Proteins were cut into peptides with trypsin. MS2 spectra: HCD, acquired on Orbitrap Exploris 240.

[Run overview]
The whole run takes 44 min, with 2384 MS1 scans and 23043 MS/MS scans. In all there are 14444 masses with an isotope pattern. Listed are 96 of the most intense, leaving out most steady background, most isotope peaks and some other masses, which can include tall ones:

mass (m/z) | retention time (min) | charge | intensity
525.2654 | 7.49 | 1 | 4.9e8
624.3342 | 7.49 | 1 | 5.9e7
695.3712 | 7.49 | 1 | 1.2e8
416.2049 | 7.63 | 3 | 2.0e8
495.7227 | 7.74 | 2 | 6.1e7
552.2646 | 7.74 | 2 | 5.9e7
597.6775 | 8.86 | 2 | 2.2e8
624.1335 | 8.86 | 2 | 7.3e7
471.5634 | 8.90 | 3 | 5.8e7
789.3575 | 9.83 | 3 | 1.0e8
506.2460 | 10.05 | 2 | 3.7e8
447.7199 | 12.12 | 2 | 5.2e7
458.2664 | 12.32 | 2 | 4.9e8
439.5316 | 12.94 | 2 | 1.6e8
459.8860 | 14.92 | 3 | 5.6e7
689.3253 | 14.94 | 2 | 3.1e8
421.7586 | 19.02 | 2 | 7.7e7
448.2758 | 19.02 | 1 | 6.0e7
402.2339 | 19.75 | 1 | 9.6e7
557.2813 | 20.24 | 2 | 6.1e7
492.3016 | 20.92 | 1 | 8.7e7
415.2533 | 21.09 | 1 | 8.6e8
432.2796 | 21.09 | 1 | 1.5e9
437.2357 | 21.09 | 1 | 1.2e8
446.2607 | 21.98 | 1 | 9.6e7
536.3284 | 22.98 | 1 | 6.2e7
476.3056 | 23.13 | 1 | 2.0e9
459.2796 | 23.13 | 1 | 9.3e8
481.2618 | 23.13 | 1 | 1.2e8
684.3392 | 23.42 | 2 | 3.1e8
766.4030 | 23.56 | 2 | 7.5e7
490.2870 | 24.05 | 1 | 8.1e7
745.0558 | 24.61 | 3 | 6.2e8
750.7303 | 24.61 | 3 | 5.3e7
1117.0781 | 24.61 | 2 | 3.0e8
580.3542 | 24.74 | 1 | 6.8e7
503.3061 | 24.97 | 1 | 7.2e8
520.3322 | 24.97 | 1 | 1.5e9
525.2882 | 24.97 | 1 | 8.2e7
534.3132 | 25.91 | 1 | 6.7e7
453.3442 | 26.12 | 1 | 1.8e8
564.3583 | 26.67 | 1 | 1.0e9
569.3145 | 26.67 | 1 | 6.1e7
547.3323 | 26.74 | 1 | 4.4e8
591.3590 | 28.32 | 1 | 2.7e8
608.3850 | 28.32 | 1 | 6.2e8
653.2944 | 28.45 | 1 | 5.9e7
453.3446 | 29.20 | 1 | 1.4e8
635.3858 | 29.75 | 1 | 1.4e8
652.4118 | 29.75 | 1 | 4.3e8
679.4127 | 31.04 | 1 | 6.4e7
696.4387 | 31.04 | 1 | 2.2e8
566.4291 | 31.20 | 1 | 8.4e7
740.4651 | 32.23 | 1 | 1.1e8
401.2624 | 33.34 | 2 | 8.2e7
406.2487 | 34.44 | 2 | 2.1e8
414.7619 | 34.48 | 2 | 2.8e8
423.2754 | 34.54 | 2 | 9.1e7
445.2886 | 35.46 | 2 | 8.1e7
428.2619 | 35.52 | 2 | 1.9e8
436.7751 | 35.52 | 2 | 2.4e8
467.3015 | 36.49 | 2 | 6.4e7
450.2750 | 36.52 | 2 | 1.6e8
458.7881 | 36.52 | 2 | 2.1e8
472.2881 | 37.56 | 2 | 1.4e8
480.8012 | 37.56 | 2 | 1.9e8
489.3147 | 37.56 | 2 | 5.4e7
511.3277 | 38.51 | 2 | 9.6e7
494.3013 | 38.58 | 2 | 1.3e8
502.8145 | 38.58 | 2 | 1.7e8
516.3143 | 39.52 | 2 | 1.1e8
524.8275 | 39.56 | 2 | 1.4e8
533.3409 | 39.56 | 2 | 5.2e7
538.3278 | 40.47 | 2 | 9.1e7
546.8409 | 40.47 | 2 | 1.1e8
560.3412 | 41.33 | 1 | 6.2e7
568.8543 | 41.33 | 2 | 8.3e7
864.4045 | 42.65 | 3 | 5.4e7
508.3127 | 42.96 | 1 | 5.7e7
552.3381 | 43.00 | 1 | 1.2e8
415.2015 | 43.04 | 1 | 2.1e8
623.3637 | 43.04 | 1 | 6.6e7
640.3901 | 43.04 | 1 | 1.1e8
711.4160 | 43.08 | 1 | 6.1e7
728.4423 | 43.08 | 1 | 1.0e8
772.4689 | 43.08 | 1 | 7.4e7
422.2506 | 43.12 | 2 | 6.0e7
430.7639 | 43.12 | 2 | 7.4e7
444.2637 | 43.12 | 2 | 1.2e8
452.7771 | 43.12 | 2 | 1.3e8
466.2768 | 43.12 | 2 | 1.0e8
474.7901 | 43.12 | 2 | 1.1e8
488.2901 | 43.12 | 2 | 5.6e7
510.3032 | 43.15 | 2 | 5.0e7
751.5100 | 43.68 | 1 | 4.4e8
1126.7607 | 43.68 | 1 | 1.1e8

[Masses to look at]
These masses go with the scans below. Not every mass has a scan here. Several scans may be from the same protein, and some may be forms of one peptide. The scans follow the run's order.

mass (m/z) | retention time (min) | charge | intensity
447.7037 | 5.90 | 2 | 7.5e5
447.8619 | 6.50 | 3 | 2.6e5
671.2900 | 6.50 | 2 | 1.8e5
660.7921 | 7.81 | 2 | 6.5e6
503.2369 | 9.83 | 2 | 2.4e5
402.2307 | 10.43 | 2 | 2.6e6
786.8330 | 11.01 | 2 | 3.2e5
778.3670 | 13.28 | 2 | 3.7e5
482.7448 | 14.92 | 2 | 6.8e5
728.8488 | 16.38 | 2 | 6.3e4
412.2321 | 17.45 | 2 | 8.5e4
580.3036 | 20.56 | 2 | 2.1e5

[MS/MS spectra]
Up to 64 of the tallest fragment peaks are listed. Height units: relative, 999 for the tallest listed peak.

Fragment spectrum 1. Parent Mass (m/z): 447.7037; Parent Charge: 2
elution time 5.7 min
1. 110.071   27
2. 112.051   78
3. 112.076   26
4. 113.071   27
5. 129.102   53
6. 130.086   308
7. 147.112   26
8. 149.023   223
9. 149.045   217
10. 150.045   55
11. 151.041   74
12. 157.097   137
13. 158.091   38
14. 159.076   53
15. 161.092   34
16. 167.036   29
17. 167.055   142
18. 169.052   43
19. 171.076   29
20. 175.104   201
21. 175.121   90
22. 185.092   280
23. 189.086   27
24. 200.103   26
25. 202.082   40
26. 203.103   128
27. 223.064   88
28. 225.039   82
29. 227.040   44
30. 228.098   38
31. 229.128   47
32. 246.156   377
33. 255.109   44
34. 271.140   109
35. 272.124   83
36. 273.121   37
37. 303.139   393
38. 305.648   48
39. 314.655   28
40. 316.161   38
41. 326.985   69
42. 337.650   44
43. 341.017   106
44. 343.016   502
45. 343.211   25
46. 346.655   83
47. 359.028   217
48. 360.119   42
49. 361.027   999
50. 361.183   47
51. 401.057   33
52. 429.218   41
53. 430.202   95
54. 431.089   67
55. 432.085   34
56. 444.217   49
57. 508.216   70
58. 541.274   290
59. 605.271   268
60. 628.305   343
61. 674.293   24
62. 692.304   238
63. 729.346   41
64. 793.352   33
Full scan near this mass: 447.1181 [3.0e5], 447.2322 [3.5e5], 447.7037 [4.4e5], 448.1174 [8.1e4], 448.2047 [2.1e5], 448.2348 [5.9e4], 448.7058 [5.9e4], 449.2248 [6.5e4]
Ions assigned: y1 +R at 175.121; y2 +A at 246.156; y3 +D at 361.183; y4 +M[+15.9949] at 508.216; y5 +P at 605.271; y5++ at 303.139; y6 +S at 692.304; y6++ at 346.655; y7 +T at 793.352; b2 +TT at 203.103; y1-NH3 at 158.091; y2-NH3 at 229.128; y4-CH4SO at 444.217; y5-CH4SO at 541.274; y5-CH4SO++ at 271.140; y6-CH4SO at 628.305; y6-H2O at 674.293; y6-CH4SO++ at 314.655; y6-H2O++ at 337.650; b2-H2O at 185.092; b3-H2O at 272.124
Candidate sequences: {"TTSPM[+15.9949]DAR": "99%"}

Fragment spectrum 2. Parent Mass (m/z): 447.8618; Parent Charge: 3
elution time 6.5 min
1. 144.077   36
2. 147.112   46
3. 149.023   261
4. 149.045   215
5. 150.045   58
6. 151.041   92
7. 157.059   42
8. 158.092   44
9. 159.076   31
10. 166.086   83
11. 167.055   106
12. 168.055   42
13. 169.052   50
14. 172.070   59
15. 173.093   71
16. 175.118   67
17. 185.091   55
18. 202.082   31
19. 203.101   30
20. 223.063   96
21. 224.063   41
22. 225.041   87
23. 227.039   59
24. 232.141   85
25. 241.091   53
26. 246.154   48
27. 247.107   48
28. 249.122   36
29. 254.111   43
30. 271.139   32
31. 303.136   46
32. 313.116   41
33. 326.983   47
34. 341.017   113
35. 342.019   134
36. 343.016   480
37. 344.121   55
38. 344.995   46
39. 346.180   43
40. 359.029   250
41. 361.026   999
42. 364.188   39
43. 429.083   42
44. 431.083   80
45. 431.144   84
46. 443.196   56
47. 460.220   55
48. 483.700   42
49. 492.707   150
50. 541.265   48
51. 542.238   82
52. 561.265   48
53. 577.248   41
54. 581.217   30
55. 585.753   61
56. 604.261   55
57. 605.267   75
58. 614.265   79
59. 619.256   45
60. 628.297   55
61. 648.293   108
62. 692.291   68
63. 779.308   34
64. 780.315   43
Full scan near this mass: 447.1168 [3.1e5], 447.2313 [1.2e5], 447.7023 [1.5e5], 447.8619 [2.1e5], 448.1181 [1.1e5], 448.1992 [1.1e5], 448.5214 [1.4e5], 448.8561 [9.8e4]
Ions assigned: y1 +R at 175.118; y2 +G at 232.141; y3 +N at 346.180; y4 +N at 460.220; y5 +T at 561.265; y10++ at 492.707; y11++ +V at 542.238; y12++ +S at 585.753; y13++ +G at 614.265; b2 +NG at 172.070; y1-NH3 at 158.092; y4-NH3 at 443.196; y10-H2O++ at 483.700; y12-NH3++ at 577.248; y13-H2O++ at 605.267; b3-H2O at 241.091; a2 at 144.077
Candidate sequences: {"NGSVSGEGATNNGR + a sodium ion in place of a proton (+21.982 Da) (site open)": "90%"}

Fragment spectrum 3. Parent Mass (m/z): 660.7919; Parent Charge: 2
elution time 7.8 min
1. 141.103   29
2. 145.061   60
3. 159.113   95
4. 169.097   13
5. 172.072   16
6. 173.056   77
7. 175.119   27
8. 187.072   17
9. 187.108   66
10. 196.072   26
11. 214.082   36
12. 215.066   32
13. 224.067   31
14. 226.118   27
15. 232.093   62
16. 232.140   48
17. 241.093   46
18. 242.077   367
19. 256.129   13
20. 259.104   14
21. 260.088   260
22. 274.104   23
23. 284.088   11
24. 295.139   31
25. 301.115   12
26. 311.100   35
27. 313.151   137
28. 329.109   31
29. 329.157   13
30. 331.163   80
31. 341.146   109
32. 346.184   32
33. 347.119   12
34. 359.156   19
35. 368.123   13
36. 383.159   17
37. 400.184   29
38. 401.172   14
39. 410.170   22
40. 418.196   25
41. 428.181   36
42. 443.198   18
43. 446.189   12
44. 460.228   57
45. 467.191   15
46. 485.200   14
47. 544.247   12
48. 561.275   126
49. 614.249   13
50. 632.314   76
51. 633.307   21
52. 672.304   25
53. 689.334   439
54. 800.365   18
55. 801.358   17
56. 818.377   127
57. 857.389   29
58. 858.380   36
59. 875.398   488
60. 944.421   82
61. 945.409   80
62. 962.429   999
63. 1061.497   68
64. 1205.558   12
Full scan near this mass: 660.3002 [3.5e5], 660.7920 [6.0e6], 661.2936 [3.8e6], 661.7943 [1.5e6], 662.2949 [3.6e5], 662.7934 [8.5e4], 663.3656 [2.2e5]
Relative to scan 2, this peptide measures about 20.99 Da lighter. Recurring here: scan 2's y1, y2, y3, y4 and y5.
Ions assigned: y1 +R at 175.119; y2 +G at 232.140; y3 +N at 346.184; y4 +N at 460.228; y5 +T at 561.275; y6 +A at 632.314; y7 +G at 689.334; y8 +E at 818.377; y9 +G at 875.398; y10 +S at 962.429; y11 +V at 1061.497; y13 +GS at 1205.558; b2 +N[+0.9840]G at 173.056; b3 +S at 260.088; b4 +V at 359.156; b5 +S at 446.189; y3-NH3 at 329.157; y4-NH3 at 443.198; y5-NH3 at 544.247; y7-NH3 at 672.304; y8-H2O at 800.365; y8-NH3 at 801.358; y9-H2O at 857.389; y10-H2O at 944.421; y10-NH3 at 945.409; b3-H2O at 242.077; b4-H2O at 341.146; b5-H2O at 428.181; b6-H2O at 485.200; a2 at 145.061; a3 at 232.093; a4 at 331.163; a5 at 418.196; int. SV-CO at 159.113; int. SV-H2O at 169.097; int. NG at 172.072; int. GE at 187.072; int. SV at 187.108; int. SGE at 274.104
Candidate sequences: {"N[+0.9840]GSVSGEGATNNGR": "99%"}

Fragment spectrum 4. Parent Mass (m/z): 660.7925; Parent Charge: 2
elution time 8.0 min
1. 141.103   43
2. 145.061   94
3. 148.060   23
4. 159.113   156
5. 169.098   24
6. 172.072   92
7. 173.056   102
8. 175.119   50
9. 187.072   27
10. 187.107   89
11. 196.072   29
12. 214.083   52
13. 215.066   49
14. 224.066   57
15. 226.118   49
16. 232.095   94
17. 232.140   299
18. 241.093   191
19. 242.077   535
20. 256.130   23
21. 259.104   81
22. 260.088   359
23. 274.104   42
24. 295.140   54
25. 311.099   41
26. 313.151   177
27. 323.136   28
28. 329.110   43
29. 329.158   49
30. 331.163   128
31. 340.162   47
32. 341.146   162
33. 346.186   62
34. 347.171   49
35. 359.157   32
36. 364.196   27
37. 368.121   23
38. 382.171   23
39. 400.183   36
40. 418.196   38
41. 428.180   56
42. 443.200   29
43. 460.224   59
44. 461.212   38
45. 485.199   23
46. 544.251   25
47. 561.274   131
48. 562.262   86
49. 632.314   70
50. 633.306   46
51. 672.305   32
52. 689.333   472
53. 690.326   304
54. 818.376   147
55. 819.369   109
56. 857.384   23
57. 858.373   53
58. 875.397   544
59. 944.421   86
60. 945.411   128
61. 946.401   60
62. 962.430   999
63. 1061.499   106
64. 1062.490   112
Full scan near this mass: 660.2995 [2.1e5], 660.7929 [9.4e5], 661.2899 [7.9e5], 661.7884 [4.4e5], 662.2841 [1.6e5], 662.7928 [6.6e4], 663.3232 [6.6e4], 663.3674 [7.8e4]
Same precursor as scan 3 and at about the same time. Shared peaks include that scan's y4, y5, y6, y7, y8, y9, y10 and y11.
Ions assigned: y1 +R at 175.119; y2 +G at 232.140; y3 +N at 346.186; y4 +N at 460.224; y5 +T at 561.274; y6 +A at 632.314; y7 +G at 689.333; y8 +E at 818.376; y9 +G at 875.397; y10 +S at 962.430; y11 +V at 1061.499; b2 +N[+0.9840]G at 173.056; b3 +S at 260.088; b4 +V at 359.157; y3-NH3 at 329.158; y4-NH3 at 443.200; y5-NH3 at 544.251; y7-NH3 at 672.305; y9-H2O at 857.384; y9-NH3 at 858.373; y10-H2O at 944.421; y10-NH3 at 945.411; b3-H2O at 242.077; b4-H2O at 341.146; b5-H2O at 428.180; b6-H2O at 485.199; a2 at 145.061; a3 at 232.095; a4 at 331.163; int. SV-CO at 159.113; int. SV-H2O at 169.098; int. NG at 172.072; int. GE at 187.072; int. SV at 187.107; int. SGE at 274.104
Candidate sequences: {"N[+0.9840]GSVSGEGATNNGR": "98%"}

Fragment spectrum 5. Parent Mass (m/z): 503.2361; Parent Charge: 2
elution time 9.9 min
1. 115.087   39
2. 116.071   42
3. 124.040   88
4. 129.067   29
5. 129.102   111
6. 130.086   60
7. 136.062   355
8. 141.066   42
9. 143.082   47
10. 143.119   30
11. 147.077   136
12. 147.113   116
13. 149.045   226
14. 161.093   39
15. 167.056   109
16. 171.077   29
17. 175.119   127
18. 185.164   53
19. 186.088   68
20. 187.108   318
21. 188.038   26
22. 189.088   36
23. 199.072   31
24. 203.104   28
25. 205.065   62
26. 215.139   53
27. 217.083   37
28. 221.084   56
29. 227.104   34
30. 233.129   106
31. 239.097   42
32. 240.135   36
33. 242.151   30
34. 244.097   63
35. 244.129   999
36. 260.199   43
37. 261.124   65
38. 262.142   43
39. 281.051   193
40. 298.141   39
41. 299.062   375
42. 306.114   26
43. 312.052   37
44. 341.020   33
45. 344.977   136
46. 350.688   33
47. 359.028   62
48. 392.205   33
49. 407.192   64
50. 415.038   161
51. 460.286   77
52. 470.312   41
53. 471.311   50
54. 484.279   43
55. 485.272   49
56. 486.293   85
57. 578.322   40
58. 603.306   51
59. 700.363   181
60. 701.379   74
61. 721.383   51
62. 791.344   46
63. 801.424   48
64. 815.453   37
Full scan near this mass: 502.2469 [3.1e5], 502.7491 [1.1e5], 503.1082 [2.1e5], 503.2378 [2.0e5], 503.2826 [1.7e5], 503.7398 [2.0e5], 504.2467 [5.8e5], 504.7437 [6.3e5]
Ions assigned: y1 +R at 175.119; y5 at 603.306; y6 +P at 700.363; y6++ at 350.688; y7 +T at 801.424; b2 +GM[+15.9949] at 205.065; b3 +T at 306.114; y7-H2O++ at 392.205; b2-CH4SO at 141.066
Candidate sequences: {"GM[+15.9949]TPAEVER": "90%"}

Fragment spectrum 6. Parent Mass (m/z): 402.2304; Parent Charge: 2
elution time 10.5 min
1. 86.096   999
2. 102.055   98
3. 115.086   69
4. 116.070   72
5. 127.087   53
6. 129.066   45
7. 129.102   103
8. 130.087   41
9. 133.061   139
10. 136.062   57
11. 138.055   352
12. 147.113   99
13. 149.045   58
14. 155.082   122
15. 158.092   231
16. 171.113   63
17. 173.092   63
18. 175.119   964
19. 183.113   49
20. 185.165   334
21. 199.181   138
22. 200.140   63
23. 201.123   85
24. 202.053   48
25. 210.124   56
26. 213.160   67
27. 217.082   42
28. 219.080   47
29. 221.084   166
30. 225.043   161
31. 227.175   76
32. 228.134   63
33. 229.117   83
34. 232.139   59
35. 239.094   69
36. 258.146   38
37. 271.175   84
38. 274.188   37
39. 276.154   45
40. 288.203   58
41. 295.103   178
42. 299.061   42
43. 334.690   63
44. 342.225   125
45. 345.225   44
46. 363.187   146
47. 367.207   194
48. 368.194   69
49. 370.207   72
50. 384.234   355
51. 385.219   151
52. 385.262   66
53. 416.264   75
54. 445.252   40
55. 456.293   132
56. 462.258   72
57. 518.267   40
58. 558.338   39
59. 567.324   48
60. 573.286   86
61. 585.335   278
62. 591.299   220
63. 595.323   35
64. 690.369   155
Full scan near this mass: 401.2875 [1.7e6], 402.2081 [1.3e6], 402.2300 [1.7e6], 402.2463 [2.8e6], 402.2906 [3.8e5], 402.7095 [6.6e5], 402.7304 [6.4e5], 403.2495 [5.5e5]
Ions assigned: y1 +K at 147.113; y2 +E at 276.154; y3 +S at 363.187; y4 +V at 462.258; y5 +E at 591.299; y6 +V at 690.369; b2 +IV at 213.160; y1-H2O at 129.102; y1-NH3 at 130.087; y2-H2O at 258.146; y5-H2O at 573.286; a2 at 185.165; immonium L/I at 86.096; immonium E at 102.055
Candidate sequences: {"IVEVSEK": "99%"}

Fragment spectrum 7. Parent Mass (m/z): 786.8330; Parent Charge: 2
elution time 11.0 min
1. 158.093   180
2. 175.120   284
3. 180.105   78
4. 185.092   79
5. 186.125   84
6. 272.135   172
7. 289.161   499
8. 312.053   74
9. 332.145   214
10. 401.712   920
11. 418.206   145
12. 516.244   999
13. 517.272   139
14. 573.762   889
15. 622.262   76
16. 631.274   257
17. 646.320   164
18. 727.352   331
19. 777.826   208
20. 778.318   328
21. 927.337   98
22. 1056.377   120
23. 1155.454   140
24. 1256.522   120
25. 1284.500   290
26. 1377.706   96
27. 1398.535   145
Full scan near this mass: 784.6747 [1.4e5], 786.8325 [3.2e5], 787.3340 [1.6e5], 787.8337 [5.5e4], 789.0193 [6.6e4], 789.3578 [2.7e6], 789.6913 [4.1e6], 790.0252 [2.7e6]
Ions assigned: y1 +R at 175.120; y3 +GG at 289.161; y4 +E at 418.206; y5 +V at 517.272; y6 +E at 646.320; y7++ +R at 401.712; y9++ +ND at 516.244; y10++ +D at 573.762; y11++ +D at 631.274; b8 at 927.337; b9 +E at 1056.377; b10 +V at 1155.454; b11 +E at 1284.500; b13 +GG at 1398.535; y1-NH3 at 158.093; y3-NH3 at 272.135; y11-H2O++ at 622.262; prec-H2O++ at 777.826; prec-NH3++ at 778.318
Candidate sequences: {"[-17.0265]-QAEDDNDREVEGGR": "99%"}

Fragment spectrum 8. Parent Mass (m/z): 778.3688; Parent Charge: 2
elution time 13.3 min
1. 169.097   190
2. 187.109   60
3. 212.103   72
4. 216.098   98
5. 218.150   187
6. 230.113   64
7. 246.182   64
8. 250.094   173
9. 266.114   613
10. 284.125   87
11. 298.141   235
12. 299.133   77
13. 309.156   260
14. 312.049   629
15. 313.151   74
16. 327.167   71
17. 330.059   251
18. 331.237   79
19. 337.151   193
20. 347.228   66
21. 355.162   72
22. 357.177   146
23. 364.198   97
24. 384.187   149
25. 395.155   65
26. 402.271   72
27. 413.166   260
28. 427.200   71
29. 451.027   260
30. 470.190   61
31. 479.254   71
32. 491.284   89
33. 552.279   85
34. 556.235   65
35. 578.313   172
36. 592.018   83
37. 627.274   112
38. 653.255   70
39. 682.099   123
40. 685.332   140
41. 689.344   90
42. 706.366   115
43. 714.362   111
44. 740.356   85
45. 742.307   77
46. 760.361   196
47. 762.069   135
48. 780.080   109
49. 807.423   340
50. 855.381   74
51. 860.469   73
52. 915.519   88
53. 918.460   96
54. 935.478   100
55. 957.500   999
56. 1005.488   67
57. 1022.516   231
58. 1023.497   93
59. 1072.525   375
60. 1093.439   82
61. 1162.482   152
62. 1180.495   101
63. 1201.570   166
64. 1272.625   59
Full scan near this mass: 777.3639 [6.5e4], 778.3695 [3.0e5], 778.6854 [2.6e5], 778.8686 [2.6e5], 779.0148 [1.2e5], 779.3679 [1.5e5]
Ions assigned: y2 +AK at 218.150; y3 +I at 331.237; y4 +A at 402.271; y9 at 957.500; y9++ at 479.254; y10 +D at 1072.525; y11 +E at 1201.570; y13++ +PA at 685.332; b3 +EGP at 284.125; b4 +A at 355.162; b3-H2O at 266.114; b4-H2O at 337.151; a4 at 327.167; int. PAE at 298.141; int. PSN at 299.133; int. PAED at 413.166; int. PSNQE at 556.235; int. PSNQEA at 627.274
Candidate sequences: {"EGPAEDPSNQEAIAK": "99%"}

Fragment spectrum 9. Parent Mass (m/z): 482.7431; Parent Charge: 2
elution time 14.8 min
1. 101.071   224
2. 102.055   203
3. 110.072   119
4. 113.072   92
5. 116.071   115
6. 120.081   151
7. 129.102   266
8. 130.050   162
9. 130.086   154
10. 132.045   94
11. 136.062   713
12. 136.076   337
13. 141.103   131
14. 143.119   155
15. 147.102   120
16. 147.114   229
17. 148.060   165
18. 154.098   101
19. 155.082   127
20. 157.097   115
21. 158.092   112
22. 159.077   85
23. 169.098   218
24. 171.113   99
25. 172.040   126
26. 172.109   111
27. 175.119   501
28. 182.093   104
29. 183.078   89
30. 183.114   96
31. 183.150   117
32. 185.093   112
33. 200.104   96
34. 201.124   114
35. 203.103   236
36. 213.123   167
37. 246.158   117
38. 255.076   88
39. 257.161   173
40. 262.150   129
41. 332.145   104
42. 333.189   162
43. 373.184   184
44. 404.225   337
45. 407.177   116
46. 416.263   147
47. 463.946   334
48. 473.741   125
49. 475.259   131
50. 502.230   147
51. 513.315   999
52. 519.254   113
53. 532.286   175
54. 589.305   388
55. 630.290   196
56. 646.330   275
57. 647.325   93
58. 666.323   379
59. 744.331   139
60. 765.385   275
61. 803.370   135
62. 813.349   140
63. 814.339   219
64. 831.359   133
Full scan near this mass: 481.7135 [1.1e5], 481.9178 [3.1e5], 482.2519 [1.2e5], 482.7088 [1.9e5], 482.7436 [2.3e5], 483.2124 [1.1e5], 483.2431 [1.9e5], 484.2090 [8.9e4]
Ions assigned: y1 +R at 175.119; y2 +A at 246.158; y6 at 666.323; y7 +V at 765.385; b2 +QA at 200.104; y1-NH3 at 158.092; b2-H2O at 182.093; b2-NH3 at 183.078; a1 at 101.071; a2 at 172.109; prec-H2O++ at 473.741; immonium E at 102.055; immonium F at 120.081
Candidate sequences: {"QAVGSFEAR": "90%"}

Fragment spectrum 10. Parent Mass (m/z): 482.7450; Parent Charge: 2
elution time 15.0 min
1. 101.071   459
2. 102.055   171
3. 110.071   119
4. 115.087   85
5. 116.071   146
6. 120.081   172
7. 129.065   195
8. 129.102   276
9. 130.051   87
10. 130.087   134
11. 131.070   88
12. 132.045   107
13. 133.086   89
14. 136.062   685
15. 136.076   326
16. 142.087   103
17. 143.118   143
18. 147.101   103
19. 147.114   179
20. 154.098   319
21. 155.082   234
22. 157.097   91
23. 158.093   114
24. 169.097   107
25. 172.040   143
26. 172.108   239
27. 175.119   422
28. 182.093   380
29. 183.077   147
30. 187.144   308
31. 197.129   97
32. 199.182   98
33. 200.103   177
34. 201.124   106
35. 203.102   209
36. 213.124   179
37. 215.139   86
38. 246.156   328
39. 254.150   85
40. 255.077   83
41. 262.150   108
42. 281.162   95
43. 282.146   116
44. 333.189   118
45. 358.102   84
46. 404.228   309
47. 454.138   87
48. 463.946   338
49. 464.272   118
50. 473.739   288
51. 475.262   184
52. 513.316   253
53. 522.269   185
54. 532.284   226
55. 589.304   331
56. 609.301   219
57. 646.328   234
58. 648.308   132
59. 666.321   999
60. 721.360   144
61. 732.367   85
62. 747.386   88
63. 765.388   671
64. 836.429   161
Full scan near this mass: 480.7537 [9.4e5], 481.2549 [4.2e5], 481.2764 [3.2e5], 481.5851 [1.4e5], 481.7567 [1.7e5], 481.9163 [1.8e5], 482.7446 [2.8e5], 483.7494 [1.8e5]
Same precursor as scan 9 and at about the same time. The peaks in common include scan 9's b2, y1, y2, y6 and y7.
Ions assigned: y1 +R at 175.119; y2 +A at 246.156; y4 +FE at 522.269; y5 +S at 609.301; y6 +G at 666.321; y7 +V at 765.388; y8 +A at 836.429; b2 +QA at 200.103; y1-NH3 at 158.093; y6-H2O at 648.308; y7-H2O at 747.386; b2-H2O at 182.093; b2-NH3 at 183.077; b3-H2O at 281.162; b3-NH3 at 282.146; a1 at 101.071; a2 at 172.108; prec-H2O++ at 473.739; int. VG-CO at 129.102; int. VG at 157.097; immonium E at 102.055; immonium F at 120.081
Candidate sequences: {"QAVGSFEAR": "99%"}

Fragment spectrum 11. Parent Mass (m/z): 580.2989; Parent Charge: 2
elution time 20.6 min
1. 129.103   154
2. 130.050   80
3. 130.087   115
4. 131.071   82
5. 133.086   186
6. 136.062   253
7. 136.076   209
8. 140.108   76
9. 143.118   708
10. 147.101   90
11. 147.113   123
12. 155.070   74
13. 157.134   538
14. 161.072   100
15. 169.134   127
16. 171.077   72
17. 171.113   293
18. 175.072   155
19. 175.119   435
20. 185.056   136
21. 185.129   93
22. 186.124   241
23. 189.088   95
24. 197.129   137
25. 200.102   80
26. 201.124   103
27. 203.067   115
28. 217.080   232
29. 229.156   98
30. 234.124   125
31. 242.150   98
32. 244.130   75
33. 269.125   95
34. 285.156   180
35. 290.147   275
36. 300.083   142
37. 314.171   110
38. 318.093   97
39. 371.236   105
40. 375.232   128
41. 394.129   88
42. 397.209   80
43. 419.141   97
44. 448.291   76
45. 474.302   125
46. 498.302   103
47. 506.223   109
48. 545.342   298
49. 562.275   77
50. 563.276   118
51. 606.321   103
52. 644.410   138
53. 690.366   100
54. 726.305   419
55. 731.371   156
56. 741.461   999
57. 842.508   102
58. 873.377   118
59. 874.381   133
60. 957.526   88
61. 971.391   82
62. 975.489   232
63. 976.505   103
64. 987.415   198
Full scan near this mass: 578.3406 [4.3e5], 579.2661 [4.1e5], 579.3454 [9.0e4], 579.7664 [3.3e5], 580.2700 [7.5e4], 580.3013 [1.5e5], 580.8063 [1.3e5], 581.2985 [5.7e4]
Ions assigned: y1 +R at 175.119; y3 +IS at 375.232; y4 +V at 474.302; y5 +A at 545.342; y6 +V at 644.410; y7 +P at 741.461; y7++ at 371.236; y8 +T at 842.508; y9 +D at 957.526; b2 +DS at 203.067; b3 +D at 318.093; b4 +T at 419.141; b2-H2O at 185.056; b3-H2O at 300.083; a2 at 175.072
Candidate sequences: {"DSDTPVAVISR": "90%"}
Looks chimeric with: AVNFGYTDDR (2+, m/z 579.27): b2 at 171.113; b3 at 285.156; y2 at 290.147; y4 at 506.223; y6 at 726.305; y7 at 873.377; y8 at 987.415

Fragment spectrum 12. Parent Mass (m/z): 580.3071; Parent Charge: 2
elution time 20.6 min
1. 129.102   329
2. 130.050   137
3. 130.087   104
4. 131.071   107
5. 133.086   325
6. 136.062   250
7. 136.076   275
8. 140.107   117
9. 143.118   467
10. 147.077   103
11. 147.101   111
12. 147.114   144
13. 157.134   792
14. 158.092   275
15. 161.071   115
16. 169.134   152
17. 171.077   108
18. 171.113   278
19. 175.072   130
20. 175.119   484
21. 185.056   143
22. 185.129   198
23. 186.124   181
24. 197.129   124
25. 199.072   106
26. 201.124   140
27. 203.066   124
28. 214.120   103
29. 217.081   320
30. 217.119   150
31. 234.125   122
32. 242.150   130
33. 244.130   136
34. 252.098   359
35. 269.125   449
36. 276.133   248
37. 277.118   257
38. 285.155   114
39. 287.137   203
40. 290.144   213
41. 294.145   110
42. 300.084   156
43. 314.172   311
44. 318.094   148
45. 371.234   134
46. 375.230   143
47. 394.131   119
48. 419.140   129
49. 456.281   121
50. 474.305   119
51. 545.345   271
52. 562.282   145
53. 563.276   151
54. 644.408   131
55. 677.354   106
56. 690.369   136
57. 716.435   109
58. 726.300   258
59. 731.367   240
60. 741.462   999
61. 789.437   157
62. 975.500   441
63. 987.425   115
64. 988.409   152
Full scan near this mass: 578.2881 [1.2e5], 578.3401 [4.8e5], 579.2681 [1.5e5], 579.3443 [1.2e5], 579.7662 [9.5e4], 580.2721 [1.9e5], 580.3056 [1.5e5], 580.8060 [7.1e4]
Same precursor as scan 11 and at about the same time. Recurring here: that scan's b3, b4, y1, y4, y5, y6, y7 and y7++.
Ions assigned: y1 +R at 175.119; y4 +VIS at 474.305; y5 +A at 545.345; y6 +V at 644.408; y7 +P at 741.462; y7++ at 371.234; b2 +DS at 203.066; b3 +D at 318.094; b4 +T at 419.140; y1-NH3 at 158.092; b2-H2O at 185.056; b3-H2O at 300.084; a2 at 175.072
Candidate sequences: {"DSDTPVAVISR": "90%"}

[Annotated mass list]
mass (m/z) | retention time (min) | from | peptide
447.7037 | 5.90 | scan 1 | TTSPM[+15.9949]DAR
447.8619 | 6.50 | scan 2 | NGSVSGEGATNNGR and a sodium ion in place of a proton (+21.982 Da), position not fixed by the fragments
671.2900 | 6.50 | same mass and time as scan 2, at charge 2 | NGSVSGEGATNNGR with a sodium ion in place of a proton (+21.982 Da); the site is not settled
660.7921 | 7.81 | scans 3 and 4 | N[+0.9840]GSVSGEGATNNGR
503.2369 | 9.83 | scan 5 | GM[+15.9949]TPAEVER
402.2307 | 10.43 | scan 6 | IVEVSEK
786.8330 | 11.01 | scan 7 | [-17.0265]-QAEDDNDREVEGGR
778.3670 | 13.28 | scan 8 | EGPAEDPSNQEAIAK
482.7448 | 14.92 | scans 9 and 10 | QAVGSFEAR
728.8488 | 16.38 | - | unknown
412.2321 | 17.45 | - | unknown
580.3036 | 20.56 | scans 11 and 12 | DSDTPVAVISR